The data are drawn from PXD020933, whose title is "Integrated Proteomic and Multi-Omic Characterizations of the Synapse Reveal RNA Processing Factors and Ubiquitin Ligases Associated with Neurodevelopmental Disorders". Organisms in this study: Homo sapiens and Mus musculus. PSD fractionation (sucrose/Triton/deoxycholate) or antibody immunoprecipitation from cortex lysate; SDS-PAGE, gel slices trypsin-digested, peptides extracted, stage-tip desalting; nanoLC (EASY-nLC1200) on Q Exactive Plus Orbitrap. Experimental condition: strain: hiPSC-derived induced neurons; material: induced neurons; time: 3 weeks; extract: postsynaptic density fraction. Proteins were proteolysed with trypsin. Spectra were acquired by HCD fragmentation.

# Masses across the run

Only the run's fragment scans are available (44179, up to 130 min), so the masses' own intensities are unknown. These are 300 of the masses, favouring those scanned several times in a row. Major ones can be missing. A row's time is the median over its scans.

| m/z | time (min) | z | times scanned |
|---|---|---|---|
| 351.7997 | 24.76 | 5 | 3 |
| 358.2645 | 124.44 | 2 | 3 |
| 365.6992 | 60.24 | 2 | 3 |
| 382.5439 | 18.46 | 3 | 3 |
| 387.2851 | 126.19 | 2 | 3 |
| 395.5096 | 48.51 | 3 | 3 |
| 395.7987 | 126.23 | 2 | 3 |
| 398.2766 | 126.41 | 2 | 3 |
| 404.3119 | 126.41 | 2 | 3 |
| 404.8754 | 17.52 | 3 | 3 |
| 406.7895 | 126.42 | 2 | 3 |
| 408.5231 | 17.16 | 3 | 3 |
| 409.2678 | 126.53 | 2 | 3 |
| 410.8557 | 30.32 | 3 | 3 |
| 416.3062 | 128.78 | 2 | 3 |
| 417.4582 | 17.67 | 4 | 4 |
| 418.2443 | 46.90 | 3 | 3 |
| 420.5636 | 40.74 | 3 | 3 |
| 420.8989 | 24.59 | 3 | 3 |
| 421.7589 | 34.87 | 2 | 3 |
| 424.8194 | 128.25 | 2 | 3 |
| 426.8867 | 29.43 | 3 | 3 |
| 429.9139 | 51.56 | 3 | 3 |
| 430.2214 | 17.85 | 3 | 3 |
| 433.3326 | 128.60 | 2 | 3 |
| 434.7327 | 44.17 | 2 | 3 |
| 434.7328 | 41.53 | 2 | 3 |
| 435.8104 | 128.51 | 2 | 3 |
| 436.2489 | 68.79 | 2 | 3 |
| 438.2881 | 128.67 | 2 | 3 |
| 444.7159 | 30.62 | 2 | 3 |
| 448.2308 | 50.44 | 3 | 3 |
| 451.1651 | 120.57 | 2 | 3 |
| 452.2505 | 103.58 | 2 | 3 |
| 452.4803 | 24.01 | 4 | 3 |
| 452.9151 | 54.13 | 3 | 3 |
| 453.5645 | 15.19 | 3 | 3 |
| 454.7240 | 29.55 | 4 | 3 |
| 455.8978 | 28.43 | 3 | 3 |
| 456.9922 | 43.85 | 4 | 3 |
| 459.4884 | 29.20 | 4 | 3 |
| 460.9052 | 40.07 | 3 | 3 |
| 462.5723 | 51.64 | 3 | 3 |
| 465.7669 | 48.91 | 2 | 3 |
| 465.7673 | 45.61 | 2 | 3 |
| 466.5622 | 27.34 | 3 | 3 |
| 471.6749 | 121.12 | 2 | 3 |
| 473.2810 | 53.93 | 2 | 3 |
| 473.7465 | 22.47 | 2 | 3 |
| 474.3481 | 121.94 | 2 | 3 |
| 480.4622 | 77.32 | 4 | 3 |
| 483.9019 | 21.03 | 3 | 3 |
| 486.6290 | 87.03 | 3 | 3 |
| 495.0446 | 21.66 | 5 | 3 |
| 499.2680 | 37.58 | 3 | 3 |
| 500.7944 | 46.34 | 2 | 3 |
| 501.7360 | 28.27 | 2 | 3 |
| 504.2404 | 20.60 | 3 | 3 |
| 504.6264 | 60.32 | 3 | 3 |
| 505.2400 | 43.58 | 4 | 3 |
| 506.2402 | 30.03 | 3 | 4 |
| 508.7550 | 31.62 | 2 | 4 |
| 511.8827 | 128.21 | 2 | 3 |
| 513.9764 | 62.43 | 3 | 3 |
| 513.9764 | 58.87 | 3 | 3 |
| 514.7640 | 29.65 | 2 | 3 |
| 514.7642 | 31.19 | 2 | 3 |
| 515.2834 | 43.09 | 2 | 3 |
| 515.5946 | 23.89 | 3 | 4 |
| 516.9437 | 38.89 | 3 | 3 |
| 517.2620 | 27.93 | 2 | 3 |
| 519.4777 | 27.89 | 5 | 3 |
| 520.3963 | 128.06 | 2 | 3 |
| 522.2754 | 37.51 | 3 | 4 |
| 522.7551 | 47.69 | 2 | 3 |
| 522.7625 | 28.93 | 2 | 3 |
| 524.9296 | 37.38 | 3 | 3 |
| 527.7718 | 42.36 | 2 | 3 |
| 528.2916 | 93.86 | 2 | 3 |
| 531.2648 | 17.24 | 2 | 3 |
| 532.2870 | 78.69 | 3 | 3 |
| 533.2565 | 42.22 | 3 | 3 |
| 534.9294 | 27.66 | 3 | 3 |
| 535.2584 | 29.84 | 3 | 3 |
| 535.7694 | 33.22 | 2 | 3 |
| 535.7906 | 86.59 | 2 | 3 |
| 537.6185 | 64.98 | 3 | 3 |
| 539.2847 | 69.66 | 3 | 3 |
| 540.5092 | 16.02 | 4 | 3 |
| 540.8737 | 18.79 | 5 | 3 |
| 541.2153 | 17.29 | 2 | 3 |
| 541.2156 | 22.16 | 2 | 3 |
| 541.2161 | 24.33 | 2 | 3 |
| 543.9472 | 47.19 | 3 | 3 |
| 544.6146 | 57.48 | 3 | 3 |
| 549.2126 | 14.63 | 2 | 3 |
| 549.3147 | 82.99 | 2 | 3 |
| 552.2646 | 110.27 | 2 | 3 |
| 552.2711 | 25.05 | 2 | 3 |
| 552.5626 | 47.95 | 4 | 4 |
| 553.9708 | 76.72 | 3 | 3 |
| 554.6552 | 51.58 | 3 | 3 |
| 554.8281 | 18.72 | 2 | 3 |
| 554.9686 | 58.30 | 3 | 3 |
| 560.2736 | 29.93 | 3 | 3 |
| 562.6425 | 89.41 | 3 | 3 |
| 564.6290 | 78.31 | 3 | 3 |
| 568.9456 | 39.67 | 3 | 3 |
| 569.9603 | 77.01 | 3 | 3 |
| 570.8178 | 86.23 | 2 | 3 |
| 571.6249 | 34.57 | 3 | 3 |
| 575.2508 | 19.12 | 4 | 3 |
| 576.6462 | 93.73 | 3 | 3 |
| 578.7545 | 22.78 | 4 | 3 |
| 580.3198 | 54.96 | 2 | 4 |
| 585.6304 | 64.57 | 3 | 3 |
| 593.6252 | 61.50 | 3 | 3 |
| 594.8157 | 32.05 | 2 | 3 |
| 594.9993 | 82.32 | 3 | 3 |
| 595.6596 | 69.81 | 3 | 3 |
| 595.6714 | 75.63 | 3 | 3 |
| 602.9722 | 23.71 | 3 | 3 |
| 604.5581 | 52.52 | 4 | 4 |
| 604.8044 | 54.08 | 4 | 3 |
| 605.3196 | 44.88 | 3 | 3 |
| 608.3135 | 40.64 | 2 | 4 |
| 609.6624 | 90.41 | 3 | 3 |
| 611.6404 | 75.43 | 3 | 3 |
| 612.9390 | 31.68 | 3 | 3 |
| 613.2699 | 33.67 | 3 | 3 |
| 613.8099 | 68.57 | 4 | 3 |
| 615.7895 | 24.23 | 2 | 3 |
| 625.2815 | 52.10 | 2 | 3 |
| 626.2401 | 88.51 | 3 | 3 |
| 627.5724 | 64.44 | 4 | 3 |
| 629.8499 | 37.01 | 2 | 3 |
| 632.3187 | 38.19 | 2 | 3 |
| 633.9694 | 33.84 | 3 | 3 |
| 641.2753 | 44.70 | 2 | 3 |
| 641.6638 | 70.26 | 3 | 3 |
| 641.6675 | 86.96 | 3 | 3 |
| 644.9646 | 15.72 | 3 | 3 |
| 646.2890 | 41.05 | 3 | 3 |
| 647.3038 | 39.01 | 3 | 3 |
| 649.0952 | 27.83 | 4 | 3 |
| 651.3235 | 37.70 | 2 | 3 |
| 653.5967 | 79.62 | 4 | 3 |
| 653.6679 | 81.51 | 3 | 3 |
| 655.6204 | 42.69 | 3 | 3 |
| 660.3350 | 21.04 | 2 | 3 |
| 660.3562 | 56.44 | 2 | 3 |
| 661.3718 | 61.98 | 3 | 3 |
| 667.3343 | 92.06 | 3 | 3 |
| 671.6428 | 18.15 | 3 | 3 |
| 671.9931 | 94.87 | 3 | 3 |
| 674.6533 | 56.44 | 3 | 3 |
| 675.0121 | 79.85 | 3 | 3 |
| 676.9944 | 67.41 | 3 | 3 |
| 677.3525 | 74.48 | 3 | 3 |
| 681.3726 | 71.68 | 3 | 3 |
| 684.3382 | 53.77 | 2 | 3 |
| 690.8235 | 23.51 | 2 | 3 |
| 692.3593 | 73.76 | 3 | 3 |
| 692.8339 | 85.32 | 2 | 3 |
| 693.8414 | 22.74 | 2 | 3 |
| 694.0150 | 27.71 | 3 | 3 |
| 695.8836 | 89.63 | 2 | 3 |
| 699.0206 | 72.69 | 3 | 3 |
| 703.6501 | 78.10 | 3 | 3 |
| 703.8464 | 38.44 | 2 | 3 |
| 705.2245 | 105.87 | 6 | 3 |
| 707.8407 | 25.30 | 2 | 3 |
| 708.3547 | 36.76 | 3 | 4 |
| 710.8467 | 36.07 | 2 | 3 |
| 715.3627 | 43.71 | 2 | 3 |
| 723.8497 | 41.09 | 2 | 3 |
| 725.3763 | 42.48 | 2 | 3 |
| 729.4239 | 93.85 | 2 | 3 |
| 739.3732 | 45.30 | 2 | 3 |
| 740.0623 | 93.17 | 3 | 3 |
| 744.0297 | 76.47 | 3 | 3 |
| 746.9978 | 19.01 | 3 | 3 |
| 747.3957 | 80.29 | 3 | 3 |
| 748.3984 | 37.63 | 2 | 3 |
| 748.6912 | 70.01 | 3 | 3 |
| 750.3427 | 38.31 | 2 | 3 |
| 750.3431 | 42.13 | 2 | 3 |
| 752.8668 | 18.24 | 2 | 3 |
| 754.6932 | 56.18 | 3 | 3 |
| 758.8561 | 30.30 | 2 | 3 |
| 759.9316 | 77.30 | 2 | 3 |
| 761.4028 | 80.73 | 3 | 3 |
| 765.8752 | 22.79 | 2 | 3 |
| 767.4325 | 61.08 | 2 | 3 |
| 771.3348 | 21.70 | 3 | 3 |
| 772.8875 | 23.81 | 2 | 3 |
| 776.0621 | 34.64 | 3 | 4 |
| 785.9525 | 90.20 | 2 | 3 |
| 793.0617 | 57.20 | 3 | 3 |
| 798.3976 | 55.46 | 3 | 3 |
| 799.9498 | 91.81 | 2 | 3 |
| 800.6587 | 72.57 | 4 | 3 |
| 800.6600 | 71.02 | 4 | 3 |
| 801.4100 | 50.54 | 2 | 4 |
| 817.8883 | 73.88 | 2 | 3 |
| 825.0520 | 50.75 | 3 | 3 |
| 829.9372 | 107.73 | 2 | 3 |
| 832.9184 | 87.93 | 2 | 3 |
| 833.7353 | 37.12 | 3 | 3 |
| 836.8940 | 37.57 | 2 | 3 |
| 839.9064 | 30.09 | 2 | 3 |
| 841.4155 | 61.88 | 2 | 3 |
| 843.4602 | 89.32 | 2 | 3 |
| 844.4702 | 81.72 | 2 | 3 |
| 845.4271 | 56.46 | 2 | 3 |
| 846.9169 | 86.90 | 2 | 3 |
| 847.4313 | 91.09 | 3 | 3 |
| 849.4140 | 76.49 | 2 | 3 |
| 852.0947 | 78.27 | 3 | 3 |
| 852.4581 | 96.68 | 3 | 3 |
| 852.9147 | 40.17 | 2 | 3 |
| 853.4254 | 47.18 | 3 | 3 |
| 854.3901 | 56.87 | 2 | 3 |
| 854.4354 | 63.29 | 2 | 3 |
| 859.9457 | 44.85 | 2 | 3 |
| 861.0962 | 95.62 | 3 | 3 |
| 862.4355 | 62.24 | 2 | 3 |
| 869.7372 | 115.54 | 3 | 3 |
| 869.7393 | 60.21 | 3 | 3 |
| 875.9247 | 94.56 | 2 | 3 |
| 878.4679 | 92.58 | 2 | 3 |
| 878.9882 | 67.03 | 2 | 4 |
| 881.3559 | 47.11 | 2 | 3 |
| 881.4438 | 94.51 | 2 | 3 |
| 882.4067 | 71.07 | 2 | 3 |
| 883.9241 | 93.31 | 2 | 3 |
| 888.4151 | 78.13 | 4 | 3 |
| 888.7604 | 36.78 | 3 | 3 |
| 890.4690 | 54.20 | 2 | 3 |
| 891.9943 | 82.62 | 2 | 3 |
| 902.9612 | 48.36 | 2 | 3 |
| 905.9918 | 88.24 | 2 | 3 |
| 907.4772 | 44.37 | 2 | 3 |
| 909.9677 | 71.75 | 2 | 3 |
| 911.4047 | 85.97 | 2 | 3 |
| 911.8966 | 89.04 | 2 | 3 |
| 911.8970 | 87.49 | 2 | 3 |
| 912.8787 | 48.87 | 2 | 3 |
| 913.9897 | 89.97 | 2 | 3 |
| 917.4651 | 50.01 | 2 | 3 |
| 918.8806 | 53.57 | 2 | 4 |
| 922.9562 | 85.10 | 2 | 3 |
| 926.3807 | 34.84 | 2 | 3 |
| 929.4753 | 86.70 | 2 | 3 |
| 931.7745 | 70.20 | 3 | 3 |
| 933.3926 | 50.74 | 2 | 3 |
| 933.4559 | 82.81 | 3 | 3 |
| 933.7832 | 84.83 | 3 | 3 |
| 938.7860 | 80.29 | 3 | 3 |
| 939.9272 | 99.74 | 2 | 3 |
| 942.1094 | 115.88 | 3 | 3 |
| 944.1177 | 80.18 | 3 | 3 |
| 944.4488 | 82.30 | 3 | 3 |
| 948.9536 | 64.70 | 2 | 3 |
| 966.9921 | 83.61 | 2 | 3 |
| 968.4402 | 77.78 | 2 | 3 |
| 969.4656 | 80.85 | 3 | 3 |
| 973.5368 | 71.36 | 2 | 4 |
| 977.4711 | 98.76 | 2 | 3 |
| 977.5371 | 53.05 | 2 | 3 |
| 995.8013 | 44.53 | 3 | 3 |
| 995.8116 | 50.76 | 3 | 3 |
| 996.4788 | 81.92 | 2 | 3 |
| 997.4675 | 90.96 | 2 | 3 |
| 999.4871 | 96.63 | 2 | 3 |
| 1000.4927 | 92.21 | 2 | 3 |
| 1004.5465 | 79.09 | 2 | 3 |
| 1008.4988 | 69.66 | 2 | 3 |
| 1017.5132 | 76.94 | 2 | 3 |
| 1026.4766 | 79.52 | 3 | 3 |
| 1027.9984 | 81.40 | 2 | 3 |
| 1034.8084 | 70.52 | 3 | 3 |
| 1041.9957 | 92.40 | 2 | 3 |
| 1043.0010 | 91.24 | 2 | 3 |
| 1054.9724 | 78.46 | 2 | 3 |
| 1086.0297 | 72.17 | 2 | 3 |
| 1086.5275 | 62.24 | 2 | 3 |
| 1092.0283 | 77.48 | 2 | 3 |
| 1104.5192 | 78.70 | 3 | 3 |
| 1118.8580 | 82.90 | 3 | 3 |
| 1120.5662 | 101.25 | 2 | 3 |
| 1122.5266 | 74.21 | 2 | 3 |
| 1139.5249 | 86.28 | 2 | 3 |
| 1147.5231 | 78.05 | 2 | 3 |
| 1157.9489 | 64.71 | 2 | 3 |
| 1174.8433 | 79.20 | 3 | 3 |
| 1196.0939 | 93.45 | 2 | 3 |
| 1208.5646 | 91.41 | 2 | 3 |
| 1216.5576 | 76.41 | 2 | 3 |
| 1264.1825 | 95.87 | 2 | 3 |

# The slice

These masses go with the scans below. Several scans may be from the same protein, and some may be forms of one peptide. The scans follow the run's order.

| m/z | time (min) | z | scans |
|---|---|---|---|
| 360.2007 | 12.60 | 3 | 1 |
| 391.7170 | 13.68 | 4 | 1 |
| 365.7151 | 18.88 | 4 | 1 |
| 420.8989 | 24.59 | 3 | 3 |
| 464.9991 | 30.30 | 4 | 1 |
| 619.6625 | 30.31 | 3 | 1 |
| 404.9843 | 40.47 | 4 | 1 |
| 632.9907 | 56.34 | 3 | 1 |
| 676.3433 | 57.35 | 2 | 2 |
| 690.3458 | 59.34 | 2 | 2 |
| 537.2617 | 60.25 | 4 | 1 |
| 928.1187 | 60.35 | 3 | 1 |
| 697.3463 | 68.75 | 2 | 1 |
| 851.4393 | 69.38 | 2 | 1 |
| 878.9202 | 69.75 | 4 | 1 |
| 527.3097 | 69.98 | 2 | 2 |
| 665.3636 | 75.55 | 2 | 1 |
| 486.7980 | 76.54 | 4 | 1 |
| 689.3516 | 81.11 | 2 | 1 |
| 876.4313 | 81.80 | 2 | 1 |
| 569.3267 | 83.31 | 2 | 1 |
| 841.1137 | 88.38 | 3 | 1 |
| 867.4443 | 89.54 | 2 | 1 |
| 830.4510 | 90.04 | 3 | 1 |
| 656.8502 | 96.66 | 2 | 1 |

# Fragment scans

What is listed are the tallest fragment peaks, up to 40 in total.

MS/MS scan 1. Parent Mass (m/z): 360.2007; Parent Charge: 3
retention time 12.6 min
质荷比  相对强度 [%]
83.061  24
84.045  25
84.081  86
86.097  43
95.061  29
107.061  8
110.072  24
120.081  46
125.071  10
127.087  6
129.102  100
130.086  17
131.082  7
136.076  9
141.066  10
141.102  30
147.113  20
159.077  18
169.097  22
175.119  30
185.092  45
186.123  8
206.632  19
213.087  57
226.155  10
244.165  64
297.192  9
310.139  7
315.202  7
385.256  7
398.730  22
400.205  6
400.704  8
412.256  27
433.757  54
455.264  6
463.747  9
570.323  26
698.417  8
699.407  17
Matched peaks: {"147.113": "y1", "244.165": "y2", "315.202": "y3", "412.256": "y4", "206.632": "y4(2+)", "570.323": "y6", "698.417": "y7", "433.757": "y9(2+)", "213.087": "b2", "310.139": "b3", "129.102": "y1-H2O", "130.086": "y1-NH3", "226.155": "y2-H2O", "297.192": "y3-H2O", "185.092": "a2", "455.264": "internal PAKSA", "84.081": "imm(K-NH3)"}
Top hit: PDPAKSAPAPK, probability 0.99
From: Histone H2B type 1-H (H2BC9, Q93079) (or a close relative)

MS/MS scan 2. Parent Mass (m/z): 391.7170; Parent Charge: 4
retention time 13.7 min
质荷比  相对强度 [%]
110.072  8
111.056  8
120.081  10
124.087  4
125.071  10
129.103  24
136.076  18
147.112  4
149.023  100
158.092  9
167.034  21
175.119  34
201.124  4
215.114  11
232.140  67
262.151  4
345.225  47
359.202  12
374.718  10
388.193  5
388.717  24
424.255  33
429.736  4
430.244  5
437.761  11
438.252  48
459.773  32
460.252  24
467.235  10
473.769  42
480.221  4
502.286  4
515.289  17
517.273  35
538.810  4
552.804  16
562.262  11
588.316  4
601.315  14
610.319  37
Matched peaks: {"175.119": "y1", "232.140": "y2", "345.225": "y3", "460.252": "y4", "517.273": "y5", "388.717": "b7(2+)", "438.252": "b8(2+)", "473.769": "b9(2+)", "552.804": "b11(2+)", "610.319": "b12(2+)", "158.092": "y1-NH3", "215.114": "y2-NH3", "111.056": "b2-H2O(2+)", "429.736": "b8-NH3(2+)", "515.289": "b10-H2O(2+)", "601.315": "b12-H2O(2+)", "110.072": "imm(H)"}
Top hit: THRRPGAVATGDIGR, probability 0.99
From: Large ribosomal subunit protein uL3m (MRPL3, P09001)

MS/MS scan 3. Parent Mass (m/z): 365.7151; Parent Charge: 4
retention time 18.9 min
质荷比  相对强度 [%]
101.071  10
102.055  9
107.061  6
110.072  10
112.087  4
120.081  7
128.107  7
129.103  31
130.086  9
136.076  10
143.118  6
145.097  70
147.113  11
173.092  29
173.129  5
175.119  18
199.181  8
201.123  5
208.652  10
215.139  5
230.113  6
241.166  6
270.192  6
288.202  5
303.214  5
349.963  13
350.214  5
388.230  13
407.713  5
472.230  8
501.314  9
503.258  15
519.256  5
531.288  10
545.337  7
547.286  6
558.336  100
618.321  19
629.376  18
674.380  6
Matched peaks: {"147.113": "y1", "303.214": "y2", "208.652": "y3(2+)", "545.337": "y4", "674.380": "y5", "270.192": "b2", "129.103": "y1-H2O", "130.086": "y1-NH3", "101.071": "imm(Q)", "102.055": "imm(E)", "112.087": "imm(R-NH3)", "120.081": "imm(F)"}
Top hit: RLAGQFLEELRK, probability 0.90
From: Isoform 13 of Myelin-oligodendrocyte glycoprotein (MOG, Q16653-13)

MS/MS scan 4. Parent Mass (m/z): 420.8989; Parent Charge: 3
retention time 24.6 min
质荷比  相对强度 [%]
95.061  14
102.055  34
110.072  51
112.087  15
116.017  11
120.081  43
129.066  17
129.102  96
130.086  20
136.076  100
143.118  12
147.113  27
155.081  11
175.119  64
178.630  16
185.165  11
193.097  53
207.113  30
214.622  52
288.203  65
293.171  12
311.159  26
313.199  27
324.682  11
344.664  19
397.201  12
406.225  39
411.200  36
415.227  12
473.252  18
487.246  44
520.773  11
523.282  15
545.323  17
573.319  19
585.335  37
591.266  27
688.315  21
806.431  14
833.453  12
Matched peaks: {"175.119": "y1", "288.203": "y2", "585.335": "y5", "293.171": "y5(2+)", "833.453": "y7", "214.622": "b3(2+)", "487.246": "b8(2+)", "415.227": "precursor-NH3(3+)", "102.055": "imm(E)", "112.087": "imm(R-NH3)", "120.081": "imm(F)"}
Top hit: RRDFTPAELR, probability 0.90
From: Membrane-associated progesterone receptor component 1 (PGRMC1, O00264)

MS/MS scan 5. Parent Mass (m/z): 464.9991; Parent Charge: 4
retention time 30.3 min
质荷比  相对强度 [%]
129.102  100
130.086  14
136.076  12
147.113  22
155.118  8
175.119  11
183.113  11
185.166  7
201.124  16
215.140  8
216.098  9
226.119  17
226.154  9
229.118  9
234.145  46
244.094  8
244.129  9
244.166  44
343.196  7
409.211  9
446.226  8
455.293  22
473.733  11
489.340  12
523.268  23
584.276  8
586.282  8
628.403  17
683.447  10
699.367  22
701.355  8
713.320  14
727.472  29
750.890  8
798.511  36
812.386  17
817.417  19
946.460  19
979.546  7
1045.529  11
Matched peaks: {"147.113": "y1", "234.145": "y2", "446.226": "y4", "817.417": "y7", "409.211": "y7(2+)", "946.460": "y8", "473.733": "y8(2+)", "1045.529": "y9", "523.268": "y9(2+)", "701.355": "y12(2+)", "750.890": "y13(2+)", "229.118": "b2", "699.367": "b6", "129.102": "y1-H2O", "130.086": "y1-NH3", "201.124": "a2", "343.196": "internal DKV"}
Top hit: IDKVNEIVETNRPDSK, probability 0.99
From: 26S proteasome non-ATPase regulatory subunit 6 (PSMD6, Q15008)
Probably mixed in: KAVAISLPK (2+, m/z 463.81): y2 244.166, y6 628.403, b7 683.447, y7 727.472, y8 798.511

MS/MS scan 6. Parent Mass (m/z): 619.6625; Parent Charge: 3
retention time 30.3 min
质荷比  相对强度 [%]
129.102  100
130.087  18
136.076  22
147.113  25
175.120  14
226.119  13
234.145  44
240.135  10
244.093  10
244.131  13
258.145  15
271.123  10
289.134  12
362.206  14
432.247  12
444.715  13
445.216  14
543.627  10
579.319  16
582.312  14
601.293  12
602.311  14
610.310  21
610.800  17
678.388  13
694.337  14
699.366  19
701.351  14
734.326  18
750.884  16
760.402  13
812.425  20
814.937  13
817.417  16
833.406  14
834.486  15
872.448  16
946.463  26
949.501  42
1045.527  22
Same neutral mass as scan 5, at another charge and at about the same time. The peaks in common include scan 5's b6, y1, y2, y7, y8, y9, y12(2+) and y13(2+).
Matched peaks: {"147.113": "y1", "234.145": "y2", "817.417": "y7", "946.463": "y8", "1045.527": "y9", "701.351": "y12(2+)", "750.884": "y13(2+)", "814.937": "y14(2+)", "543.627": "y14(3+)", "872.448": "y15(2+)", "699.366": "b6", "812.425": "b14(2+)", "129.102": "y1-H2O", "130.087": "y1-NH3"}
Top hit: IDKVNEIVETNRPDSK, probability 0.99
From: 26S proteasome non-ATPase regulatory subunit 6 (PSMD6, Q15008)

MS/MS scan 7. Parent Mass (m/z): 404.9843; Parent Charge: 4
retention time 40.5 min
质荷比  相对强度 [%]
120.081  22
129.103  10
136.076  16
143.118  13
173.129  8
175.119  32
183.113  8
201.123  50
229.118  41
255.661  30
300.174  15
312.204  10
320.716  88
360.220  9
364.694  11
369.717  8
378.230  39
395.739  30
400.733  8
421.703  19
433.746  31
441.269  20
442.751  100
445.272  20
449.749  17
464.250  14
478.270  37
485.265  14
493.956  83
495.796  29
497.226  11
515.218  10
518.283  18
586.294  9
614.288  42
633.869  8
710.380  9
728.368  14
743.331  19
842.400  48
Matched peaks: {"175.119": "y1", "360.220": "y6(2+)", "395.739": "y7(2+)", "445.272": "y8(2+)", "495.796": "y9(2+)", "633.869": "y11(2+)", "493.956": "y13(3+)", "364.694": "b6(2+)", "449.749": "b8(2+)", "485.265": "b9(2+)", "518.283": "y4-NH3", "497.226": "b4-NH3", "710.380": "b6-H2O", "120.081": "imm(F)", "136.076": "imm(Y)"}
Top hit: HGRYLTVAAIFRGR, probability 0.99
From: Tubulin beta-2A chain (TUBB2A, Q13885) (or a close relative)

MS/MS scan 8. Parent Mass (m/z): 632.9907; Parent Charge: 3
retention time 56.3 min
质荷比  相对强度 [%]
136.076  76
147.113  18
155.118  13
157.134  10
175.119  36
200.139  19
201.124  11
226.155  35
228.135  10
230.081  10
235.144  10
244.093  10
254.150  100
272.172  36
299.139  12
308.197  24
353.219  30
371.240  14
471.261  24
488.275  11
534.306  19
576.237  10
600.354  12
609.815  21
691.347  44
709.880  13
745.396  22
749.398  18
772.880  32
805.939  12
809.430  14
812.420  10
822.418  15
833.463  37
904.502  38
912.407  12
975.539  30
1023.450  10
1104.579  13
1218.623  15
Matched peaks: {"175.119": "y1", "272.172": "y2", "371.240": "y3", "534.306": "y4", "833.463": "y7", "904.502": "y8", "975.539": "y9", "488.275": "y9(2+)", "1104.579": "y10", "1218.623": "y11", "609.815": "y11(2+)", "691.347": "y12(2+)", "772.880": "y13(2+)", "822.418": "y14(2+)", "254.150": "b2", "353.219": "b3", "226.155": "a2", "244.093": "internal NE", "136.076": "imm(Y)"}
Top hit: (+26)-INVYYNEAAGNKYVPR, probability 0.85
From: Tubulin beta-2A chain (TUBB2A, Q13885)

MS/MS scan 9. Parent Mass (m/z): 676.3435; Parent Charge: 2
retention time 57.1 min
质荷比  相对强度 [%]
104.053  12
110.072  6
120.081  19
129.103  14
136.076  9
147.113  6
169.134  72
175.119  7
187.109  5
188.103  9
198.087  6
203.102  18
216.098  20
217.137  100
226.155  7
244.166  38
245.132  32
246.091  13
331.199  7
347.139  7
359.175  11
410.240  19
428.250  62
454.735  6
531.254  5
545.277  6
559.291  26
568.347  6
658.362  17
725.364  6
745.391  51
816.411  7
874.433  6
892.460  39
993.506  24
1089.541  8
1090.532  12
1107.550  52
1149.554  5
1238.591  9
Matched peaks: {"147.113": "y1", "244.166": "y2", "331.199": "y3", "428.250": "y4", "559.291": "y5", "658.362": "y6", "745.391": "y7", "892.460": "y8", "993.506": "y9", "1107.550": "y10", "1238.591": "y11", "245.132": "b2", "359.175": "b3", "129.103": "y1-H2O", "226.155": "y2-H2O", "410.240": "y4-H2O", "1089.541": "y10-H2O", "1090.532": "y10-NH3", "545.277": "y10-H2O(2+)", "217.137": "a2", "187.109": "internal SV", "188.103": "internal NT-CO", "198.087": "internal NT-H2O", "216.098": "internal NT", "246.091": "internal MN", "347.139": "internal MNT", "104.053": "imm(M)", "120.081": "imm(F)"}
Top hit: IMNTFSVMPSPK, probability 0.99
From: Tubulin beta-2A chain (TUBB2A, Q13885) (or a close relative)

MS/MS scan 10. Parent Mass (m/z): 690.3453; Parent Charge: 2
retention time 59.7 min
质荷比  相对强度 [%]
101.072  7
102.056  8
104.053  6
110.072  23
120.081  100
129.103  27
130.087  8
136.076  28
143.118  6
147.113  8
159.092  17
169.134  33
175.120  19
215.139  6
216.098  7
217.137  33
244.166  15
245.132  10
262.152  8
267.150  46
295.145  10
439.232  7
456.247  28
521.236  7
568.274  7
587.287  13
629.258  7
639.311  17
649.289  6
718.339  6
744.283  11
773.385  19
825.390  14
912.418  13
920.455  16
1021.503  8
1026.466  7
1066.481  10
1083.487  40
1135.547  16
Compared with scan 9, this peptide measures about 28.00 Da heavier. Recurring here: that scan's b2, y1 and y2. Moved by the same mass: that scan's y4 to 456.247, y5 to 587.287, y7 to 773.385, y8 to 920.455, y10 to 1135.547.
Matched peaks: {"147.113": "y1", "244.166": "y2", "456.247": "y4", "587.287": "y5", "773.385": "y7", "920.455": "y8", "1135.547": "y10", "568.274": "y10(2+)", "245.132": "b2", "129.103": "y1-H2O", "130.087": "y1-NH3", "217.137": "a2", "216.098": "internal NT", "104.053": "imm(M)", "120.081": "imm(F)"}
Top hit: IMNTFSVMPS(fo)PK, probability 0.90
From: Tubulin beta-2A chain (TUBB2A, Q13885) (or a close relative)

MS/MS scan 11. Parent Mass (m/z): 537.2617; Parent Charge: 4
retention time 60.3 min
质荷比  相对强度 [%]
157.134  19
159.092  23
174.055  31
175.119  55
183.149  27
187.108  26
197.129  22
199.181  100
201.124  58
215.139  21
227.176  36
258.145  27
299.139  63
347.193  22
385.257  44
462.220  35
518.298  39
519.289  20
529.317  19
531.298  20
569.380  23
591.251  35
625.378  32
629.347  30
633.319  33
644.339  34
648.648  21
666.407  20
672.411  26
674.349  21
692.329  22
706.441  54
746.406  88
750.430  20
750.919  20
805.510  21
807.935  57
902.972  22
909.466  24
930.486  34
Matched peaks: {"347.193": "y3", "462.220": "y4", "591.251": "y5", "692.329": "y17(3+)", "258.145": "y2-H2O"}
Top hit: ANEDELKRLDEELEDAEK, probability 0.60
From: 26S proteasome non-ATPase regulatory subunit 6 (PSMD6, Q15008), if the peptide is right

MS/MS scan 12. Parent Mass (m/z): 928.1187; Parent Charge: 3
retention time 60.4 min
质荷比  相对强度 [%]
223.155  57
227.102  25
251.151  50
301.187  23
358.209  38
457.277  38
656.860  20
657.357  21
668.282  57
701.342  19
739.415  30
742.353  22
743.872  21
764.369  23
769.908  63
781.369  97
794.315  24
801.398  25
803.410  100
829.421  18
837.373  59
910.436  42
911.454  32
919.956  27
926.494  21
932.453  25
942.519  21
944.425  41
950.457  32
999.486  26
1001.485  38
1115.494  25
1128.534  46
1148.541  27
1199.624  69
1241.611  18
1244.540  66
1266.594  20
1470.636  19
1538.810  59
Matched peaks: {"301.187": "y3", "358.209": "y4", "457.277": "y5", "701.342": "y7", "942.519": "y9", "1199.624": "y12", "656.860": "y13(2+)", "1538.810": "y15", "769.908": "y15(2+)", "919.956": "y18(2+)", "1001.485": "y19(2+)", "1266.594": "y24(2+)", "251.151": "b2", "668.282": "b6", "781.369": "b7", "944.425": "b8", "1115.494": "b10", "1244.540": "b11", "1470.636": "b13", "911.454": "y18-NH3(2+)", "223.155": "a2", "227.102": "internal EP", "657.357": "y13(2+) isotope"}
Top hit: HIDC(cam)AAIYGNEPEIGEALKEDVGPGK, probability 0.99
From: Aldo-keto reductase family 1 member A1 (AKR1A1, P14550)

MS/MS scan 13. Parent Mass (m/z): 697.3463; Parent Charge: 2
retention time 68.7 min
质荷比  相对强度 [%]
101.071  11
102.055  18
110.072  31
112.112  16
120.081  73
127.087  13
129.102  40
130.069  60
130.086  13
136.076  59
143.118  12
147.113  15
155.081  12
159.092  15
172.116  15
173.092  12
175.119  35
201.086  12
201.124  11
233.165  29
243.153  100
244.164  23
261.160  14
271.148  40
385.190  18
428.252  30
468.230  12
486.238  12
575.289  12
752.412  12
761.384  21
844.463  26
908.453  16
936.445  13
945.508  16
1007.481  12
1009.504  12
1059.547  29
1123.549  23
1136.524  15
Compared with scan 9, the neutral mass is about 42.01 Da heavier. The peaks in common include scan 9's y1, y2 and y4.
Matched peaks: {"147.113": "y1", "244.164": "y2", "428.252": "y4", "575.289": "y5", "761.384": "y7", "908.453": "y8", "1009.504": "y9", "1123.549": "y10", "271.148": "b2", "385.190": "b3", "486.238": "b4", "129.102": "y1-H2O", "130.086": "y1-NH3", "844.463": "y8-CH4SO", "945.508": "y9-CH4SO", "1059.547": "y10-CH4SO", "468.230": "b4-H2O", "112.112": "a1", "243.153": "a2", "120.081": "imm(F)"}
Top hit: (+26)-IMNTFSVM(ox)PSPK, probability 0.85
From: Tubulin beta-2A chain (TUBB2A, Q13885) (or a close relative)

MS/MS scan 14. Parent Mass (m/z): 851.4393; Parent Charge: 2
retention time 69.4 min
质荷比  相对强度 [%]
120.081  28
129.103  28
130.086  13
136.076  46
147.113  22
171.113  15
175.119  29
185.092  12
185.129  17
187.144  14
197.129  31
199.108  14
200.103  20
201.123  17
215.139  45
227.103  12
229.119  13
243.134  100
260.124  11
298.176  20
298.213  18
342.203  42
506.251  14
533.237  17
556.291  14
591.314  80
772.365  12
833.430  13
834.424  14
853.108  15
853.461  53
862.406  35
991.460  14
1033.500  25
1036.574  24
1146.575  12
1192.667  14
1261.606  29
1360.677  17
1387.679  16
Matched peaks: {"147.113": "y1", "591.314": "y5", "1033.500": "y9", "1146.575": "y10", "1261.606": "y11", "1360.677": "y12", "243.134": "b2", "342.203": "b3", "129.103": "y1-H2O", "130.086": "y1-NH3", "201.123": "y2-NH3", "215.139": "a2", "197.129": "internal VP", "199.108": "internal PE-CO", "227.103": "internal PE", "229.119": "internal EV", "120.081": "imm(F)"}
Top hit: IEVVDINDNVPEFAK, probability 0.99
From: Protocadherin beta-2 (PCDHB2, Q9Y5E7)

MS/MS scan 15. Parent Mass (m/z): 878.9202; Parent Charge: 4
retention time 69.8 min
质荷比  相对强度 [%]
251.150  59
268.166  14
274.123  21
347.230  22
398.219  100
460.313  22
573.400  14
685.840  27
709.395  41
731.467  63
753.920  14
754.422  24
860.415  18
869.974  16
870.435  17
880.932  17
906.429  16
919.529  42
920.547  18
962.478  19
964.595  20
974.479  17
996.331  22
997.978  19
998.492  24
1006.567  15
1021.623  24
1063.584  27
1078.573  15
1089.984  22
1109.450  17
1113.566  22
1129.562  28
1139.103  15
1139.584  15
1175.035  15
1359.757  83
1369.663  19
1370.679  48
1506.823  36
Matched peaks: {"347.230": "y3", "460.313": "y4", "573.400": "y5", "731.467": "y7", "919.529": "y9", "1006.567": "y10", "1063.584": "y11", "996.331": "b8", "1175.035": "b21(2+)"}
Top hit: KESESC(cam)DC(cam)LQGFQLTH(cam)SLGGGTGSGMGTLLISK, probability 0.25
From: Tubulin beta-2A chain (TUBB2A, Q13885) (or a close relative), if the peptide is right

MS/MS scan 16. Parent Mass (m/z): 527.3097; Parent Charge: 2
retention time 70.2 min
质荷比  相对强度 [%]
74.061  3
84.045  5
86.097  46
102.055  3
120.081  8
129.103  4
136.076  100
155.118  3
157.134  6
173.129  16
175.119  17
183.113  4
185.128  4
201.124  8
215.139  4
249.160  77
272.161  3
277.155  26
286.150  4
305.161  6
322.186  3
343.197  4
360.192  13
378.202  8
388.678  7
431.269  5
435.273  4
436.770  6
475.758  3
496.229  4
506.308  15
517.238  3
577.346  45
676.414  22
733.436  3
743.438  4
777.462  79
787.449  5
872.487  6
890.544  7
Matched peaks: {"175.119": "y1", "322.186": "y2", "435.273": "y3", "506.308": "y4", "577.346": "y5", "676.414": "y6", "777.462": "y7", "890.544": "y8", "277.155": "b2", "378.202": "b3", "305.161": "y2-NH3", "436.770": "y8-H2O(2+)", "360.192": "b3-H2O", "249.160": "a2", "157.134": "internal AI-CO", "173.129": "internal TV-CO", "183.113": "internal TV-H2O", "185.128": "internal AI", "201.124": "internal TV", "215.139": "internal LT", "272.161": "internal TVA", "343.197": "internal TVAA", "74.061": "imm(T)", "86.097": "imm(L/I)", "120.081": "imm(F)", "136.076": "imm(Y)"}
Top hit: YLTVAAIFR, probability 0.99
From: Tubulin beta-2A chain (TUBB2A, Q13885) (or a close relative)

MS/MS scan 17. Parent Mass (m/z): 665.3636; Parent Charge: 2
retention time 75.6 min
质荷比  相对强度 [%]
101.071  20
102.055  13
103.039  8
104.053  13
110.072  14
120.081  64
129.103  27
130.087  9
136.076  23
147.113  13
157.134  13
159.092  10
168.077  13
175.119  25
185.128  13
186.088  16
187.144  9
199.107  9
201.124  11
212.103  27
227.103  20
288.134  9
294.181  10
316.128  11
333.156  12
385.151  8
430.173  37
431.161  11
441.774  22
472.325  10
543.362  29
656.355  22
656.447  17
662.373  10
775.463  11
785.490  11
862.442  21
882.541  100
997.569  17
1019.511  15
Matched peaks: {"175.119": "y1", "472.325": "y4", "543.362": "y5", "656.447": "y6", "785.490": "y7", "882.541": "y8", "441.774": "y8(2+)", "997.569": "y9", "186.088": "b2", "333.156": "b3", "168.077": "b2-H2O", "316.128": "b3-NH3", "430.173": "b4-H2O", "431.161": "b4-NH3", "101.071": "a1", "656.355": "precursor-H2O(2+)", "157.134": "internal IA-CO", "185.128": "internal IA", "199.107": "internal PE-CO", "227.103": "internal PE", "102.055": "imm(E)", "120.081": "imm(F)"}
Top hit: QGFDPEIAALIR, probability 0.99
From: Transmembrane protein 178B (TMEM178B, H3BS89)

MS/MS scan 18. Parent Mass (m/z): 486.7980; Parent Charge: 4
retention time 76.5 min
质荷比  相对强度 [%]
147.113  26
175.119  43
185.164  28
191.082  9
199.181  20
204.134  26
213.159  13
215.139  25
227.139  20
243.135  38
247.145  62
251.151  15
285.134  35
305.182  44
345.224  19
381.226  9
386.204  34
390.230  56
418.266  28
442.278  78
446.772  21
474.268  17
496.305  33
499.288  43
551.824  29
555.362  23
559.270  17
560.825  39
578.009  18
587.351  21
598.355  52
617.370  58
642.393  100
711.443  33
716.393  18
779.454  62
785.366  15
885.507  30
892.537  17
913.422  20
Matched peaks: {"175.119": "y1", "345.224": "y3", "442.278": "y4", "555.362": "y5", "642.393": "y6", "779.454": "y7", "390.230": "y7(2+)", "892.537": "y8", "446.772": "y8(2+)", "496.305": "y9(2+)", "560.825": "y10(2+)", "617.370": "y11(2+)", "578.009": "y16(3+)", "213.159": "b2", "598.355": "b6", "711.443": "b7", "381.226": "y7-H2O(2+)", "551.824": "y10-H2O(2+)", "185.164": "a2", "215.139": "internal EI-CO", "243.135": "internal EI", "251.151": "internal LH", "386.204": "internal KGAE"}
Top hit: VIKGAEILEVLHSLPAVR, probability 0.99
From: 26S proteasome non-ATPase regulatory subunit 6 (PSMD6, Q15008)

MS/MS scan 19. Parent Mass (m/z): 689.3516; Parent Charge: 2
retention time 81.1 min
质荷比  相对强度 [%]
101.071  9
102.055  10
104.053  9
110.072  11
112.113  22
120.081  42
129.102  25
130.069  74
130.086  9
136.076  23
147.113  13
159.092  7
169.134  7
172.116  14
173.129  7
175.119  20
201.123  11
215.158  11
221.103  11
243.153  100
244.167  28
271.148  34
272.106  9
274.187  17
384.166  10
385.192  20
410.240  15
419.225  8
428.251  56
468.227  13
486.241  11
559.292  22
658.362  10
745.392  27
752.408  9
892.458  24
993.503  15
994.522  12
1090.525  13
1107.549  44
Compared with scan 13, the neutral mass is about 15.99 Da lighter. Shared peaks include scan 13's b2, b3, b4, y1, y2 and y4. Moved by the same mass: that scan's y5 to 559.292, y7 to 745.392, y8 to 892.458, y9 to 993.503, y10 to 1107.549.
Matched peaks: {"147.113": "y1", "244.167": "y2", "428.251": "y4", "559.292": "y5", "658.362": "y6", "745.392": "y7", "892.458": "y8", "993.503": "y9", "1107.549": "y10", "271.148": "b2", "385.192": "b3", "486.241": "b4", "129.102": "y1-H2O", "130.086": "y1-NH3", "410.240": "y4-H2O", "1090.525": "y10-NH3", "468.227": "b4-H2O", "112.113": "a1", "243.153": "a2", "104.053": "imm(M)", "120.081": "imm(F)"}
Top hit: (+26)-IMNTFSVMPSPK, probability 0.80
From: Tubulin beta-2A chain (TUBB2A, Q13885) (or a close relative), if the peptide is right

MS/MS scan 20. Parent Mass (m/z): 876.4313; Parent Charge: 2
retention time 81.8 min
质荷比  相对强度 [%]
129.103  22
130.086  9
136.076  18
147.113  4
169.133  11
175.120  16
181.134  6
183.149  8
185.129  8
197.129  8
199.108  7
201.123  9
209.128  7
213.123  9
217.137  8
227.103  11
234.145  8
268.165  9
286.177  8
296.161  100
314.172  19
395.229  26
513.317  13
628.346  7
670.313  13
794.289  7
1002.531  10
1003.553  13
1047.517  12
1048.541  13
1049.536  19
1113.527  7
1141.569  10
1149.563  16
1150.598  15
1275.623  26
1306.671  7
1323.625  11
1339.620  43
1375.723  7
Matched peaks: {"147.113": "y1", "234.145": "y2", "1113.527": "y9", "1339.620": "y11", "670.313": "y11(2+)", "213.123": "b2", "314.172": "b3", "129.103": "y1-H2O", "130.086": "y1-NH3", "1275.623": "y11-CH4SO", "296.161": "b3-H2O", "395.229": "b4-H2O", "185.129": "a2", "286.177": "a3", "169.133": "internal VP-CO", "197.129": "internal VP", "199.108": "internal PE-CO", "201.123": "internal TV", "227.103": "internal PE"}
Top hit: (fo)-ALTVPELTQQM(ox)FDSK, probability 0.35
From: Tubulin beta-2A chain (TUBB2A, Q13885) (or a close relative), if the peptide is right

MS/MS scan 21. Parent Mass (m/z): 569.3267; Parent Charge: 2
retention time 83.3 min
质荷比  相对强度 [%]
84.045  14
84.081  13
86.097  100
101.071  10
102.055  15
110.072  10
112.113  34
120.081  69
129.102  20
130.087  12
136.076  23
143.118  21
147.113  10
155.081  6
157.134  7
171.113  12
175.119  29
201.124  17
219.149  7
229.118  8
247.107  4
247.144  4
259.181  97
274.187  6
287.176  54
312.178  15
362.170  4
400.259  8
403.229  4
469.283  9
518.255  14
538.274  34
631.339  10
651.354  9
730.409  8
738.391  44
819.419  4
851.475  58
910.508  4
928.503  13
Matched peaks: {"175.119": "y1", "312.178": "y2", "538.274": "y4", "651.354": "y5", "738.391": "y6", "851.475": "y7", "287.176": "b2", "400.259": "b3", "469.283": "b4-H2O", "259.181": "a2", "201.124": "internal LS", "84.045": "imm(E-H2O)", "86.097": "imm(L/I)", "102.055": "imm(E)", "110.072": "imm(H)", "120.081": "imm(F)"}
Top hit: (+26)-FLLSLPEHR, probability 0.75
From: 26S proteasome non-ATPase regulatory subunit 6 (PSMD6, Q15008), if the peptide is right

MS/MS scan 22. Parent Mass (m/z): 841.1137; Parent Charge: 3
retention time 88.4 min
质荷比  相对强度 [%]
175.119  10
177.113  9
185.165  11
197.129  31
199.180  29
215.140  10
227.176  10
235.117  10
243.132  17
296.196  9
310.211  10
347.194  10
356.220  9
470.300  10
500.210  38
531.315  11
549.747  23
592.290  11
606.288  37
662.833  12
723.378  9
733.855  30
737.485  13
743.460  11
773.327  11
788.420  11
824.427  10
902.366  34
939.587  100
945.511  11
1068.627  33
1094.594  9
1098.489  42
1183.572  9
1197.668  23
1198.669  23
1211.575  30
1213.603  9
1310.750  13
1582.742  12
Matched peaks: {"347.194": "y3", "531.315": "y5", "743.460": "y7", "939.587": "y9", "470.300": "y9(2+)", "1068.627": "y10", "1197.668": "y11", "1310.750": "y12", "773.327": "b6", "902.366": "b7", "500.210": "b8(2+)", "1098.489": "b9", "549.747": "b9(2+)", "1211.575": "b10", "606.288": "b10(2+)", "662.833": "b11(2+)", "1582.742": "b13", "1183.572": "a10", "197.129": "internal PV", "199.180": "internal LL-CO", "215.140": "internal LE-CO", "227.176": "internal LL", "243.132": "internal LE", "296.196": "internal PVV", "310.211": "internal PVL", "356.220": "internal LLE", "1198.669": "y11 isotope"}
Top hit: AW(diox)RDPDEPVLLEEPVVLALAEK, probability 0.80
From: Aldo-keto reductase family 1 member A1 (AKR1A1, P14550), if the peptide is right

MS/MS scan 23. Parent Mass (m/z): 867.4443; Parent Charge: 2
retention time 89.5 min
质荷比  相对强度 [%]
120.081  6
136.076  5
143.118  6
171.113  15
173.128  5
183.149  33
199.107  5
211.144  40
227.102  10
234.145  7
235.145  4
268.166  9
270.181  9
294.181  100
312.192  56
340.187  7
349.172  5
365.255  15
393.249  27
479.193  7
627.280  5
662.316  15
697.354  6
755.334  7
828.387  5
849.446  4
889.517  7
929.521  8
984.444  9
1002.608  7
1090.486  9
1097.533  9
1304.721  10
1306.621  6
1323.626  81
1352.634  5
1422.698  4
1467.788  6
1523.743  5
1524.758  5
Matched peaks: {"234.145": "y2", "349.172": "y3", "627.280": "y5", "755.334": "y6", "984.444": "y8", "1097.533": "y9", "1323.626": "y11", "662.316": "y11(2+)", "1422.698": "y12", "1523.743": "y13", "211.144": "b2", "312.192": "b3", "294.181": "b3-H2O", "393.249": "b4-H2O", "183.149": "a2", "199.107": "internal PE-CO", "227.102": "internal PE", "340.187": "internal PEL", "697.354": "internal PELTQQ", "120.081": "imm(F)", "1524.758": "y13 isotope"}
Top hit: (+26)-ALTVPELTQQMFDSK, probability 0.85
From: Tubulin beta-2A chain (TUBB2A, Q13885) (or a close relative)

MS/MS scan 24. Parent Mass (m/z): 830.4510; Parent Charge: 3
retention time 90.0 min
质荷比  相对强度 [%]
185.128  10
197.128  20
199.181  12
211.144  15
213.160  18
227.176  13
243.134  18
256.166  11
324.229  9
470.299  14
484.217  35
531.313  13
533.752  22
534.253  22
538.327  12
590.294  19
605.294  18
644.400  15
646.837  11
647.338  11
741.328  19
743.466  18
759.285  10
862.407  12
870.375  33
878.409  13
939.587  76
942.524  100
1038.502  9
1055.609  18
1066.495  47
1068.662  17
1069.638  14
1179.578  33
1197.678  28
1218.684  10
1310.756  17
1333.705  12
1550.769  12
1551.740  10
Matched peaks: {"531.313": "y5", "644.400": "y6", "743.466": "y7", "939.587": "y9", "470.299": "y9(2+)", "1197.678": "y11", "1310.756": "y12", "741.328": "b6", "870.375": "b7", "484.217": "b8(2+)", "1066.495": "b9", "533.752": "b9(2+)", "1179.578": "b10", "590.294": "b10(2+)", "646.837": "b11(2+)", "1038.502": "a9", "197.128": "internal PV", "199.181": "internal LL-CO", "213.160": "internal VL", "227.176": "internal LL", "243.134": "internal LE", "534.253": "b9(2+) isotope", "647.338": "b11(2+) isotope"}
Top hit: AWRDPDEPVLLEEPVVLALAEK, probability 0.90
From: Aldo-keto reductase family 1 member A1 (AKR1A1, P14550)
Probably mixed in: IAAADYIPTVEDILR (2+, m/z 830.45): b2 185.128, b3 256.166, b6 605.294, y8 942.524, y9 1055.609, y11 1333.705

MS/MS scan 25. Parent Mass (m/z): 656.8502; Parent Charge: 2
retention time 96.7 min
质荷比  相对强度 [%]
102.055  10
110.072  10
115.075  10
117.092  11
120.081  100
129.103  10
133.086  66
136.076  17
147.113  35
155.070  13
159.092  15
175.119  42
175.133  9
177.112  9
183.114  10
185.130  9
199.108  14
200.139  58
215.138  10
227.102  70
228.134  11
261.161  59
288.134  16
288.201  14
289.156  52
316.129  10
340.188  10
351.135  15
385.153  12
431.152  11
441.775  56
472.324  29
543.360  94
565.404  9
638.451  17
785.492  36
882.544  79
Compared with scan 17, the neutral mass is about 17.03 Da lighter. Shared peaks include that scan's y1, y4, y5, y7, y8 and y8(2+). Moved by the same mass: that scan's b3 to 316.129.
Matched peaks: {"175.119": "y1", "288.201": "y2", "472.324": "y4", "543.360": "y5", "785.492": "y7", "882.544": "y8", "441.775": "y8(2+)", "316.129": "b3", "431.152": "b4", "288.134": "a3", "185.130": "internal IA", "199.108": "internal PE-CO", "227.102": "internal PE", "340.188": "internal PEI", "102.055": "imm(E)", "120.081": "imm(F)"}
Top hit: (pyro)-QGFDPEIAALIR, probability 0.99
From: Transmembrane protein 178B (TMEM178B, H3BS89)

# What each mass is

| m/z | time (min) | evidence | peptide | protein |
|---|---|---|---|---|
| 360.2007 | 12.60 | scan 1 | PDPAKSAPAPK | H2BC9 (or a close relative) |
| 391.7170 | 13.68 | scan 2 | THRRPGAVATGDIGR | MRPL3 |
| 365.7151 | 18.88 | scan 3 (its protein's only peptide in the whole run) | RLAGQFLEELRK | MOG (rests on one peptide) |
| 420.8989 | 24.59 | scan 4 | RRDFTPAELR | PGRMC1 |
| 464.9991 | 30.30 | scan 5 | IDKVNEIVETNRPDSK | PSMD6 |
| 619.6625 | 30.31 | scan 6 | IDKVNEIVETNRPDSK | PSMD6 |
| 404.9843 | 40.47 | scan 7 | HGRYLTVAAIFRGR | TUBB2A (or a close relative) |
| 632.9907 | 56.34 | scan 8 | (+26)-INVYYNEAAGNKYVPR | TUBB2A |
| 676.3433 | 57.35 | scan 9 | IMNTFSVMPSPK | TUBB2A (or a close relative) |
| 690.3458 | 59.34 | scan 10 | IMNTFSVMPS(fo)PK | TUBB2A (or a close relative) |
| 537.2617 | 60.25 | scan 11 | ANEDELKRLDEELEDAEK (uncertain) | PSMD6, if the peptide is right |
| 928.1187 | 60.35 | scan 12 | HIDC(cam)AAIYGNEPEIGEALKEDVGPGK | AKR1A1 |
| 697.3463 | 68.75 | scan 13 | (+26)-IMNTFSVM(ox)PSPK | TUBB2A (or a close relative) |
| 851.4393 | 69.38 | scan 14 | IEVVDINDNVPEFAK | PCDHB2 |
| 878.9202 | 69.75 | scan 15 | KESESC(cam)DC(cam)LQGFQLTH(cam)SLGGGTGSGMGTLLISK (only a guess) | TUBB2A (or a close relative), if the peptide is right |
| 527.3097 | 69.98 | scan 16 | YLTVAAIFR | TUBB2A (or a close relative) |
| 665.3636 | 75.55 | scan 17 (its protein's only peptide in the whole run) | QGFDPEIAALIR | TMEM178B (rests on one peptide) |
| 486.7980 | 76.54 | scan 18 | VIKGAEILEVLHSLPAVR | PSMD6 |
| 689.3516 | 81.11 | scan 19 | (+26)-IMNTFSVMPSPK (uncertain) | TUBB2A (or a close relative), if the peptide is right |
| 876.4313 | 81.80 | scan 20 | (fo)-ALTVPELTQQM(ox)FDSK (only a guess) | TUBB2A (or a close relative), if the peptide is right |
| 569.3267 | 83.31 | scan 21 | (+26)-FLLSLPEHR (uncertain) | PSMD6, if the peptide is right |
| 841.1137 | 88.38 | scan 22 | AW(diox)RDPDEPVLLEEPVVLALAEK (uncertain) | AKR1A1, if the peptide is right |
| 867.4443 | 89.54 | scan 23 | (+26)-ALTVPELTQQMFDSK | TUBB2A (or a close relative) |
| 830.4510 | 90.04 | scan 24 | AWRDPDEPVLLEEPVVLALAEK | AKR1A1 |
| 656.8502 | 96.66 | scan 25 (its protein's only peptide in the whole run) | (pyro)-QGFDPEIAALIR | TMEM178B (rests on one peptide) |

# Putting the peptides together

- Scans 5, 6 and 18: 2 peptides of 26S proteasome non-ATPase regulatory subunit 6 (PSMD6, Q15008). These scans cover residues 240-257 and 347-362 of its 389 residues. Scans 11 and 21 may belong here too.
- Scans 7, 8, 9, 10, 13, 16 and 23: 5 peptides of Tubulin beta-2A chain (TUBB2A, Q13885). These scans cover residues 47-62, 163-174, 283-297 and 307-320 of its 445 residues. 4 of the peptides could also come from a close relative. Scans 15, 19 and 20 may belong here too.
- Scans 12 and 24: 2 peptides of Aldo-keto reductase family 1 member A1 (AKR1A1, P14550). These scans cover residues 43-68 and 219-240 of its 325 residues. Scan 22 may belong here too.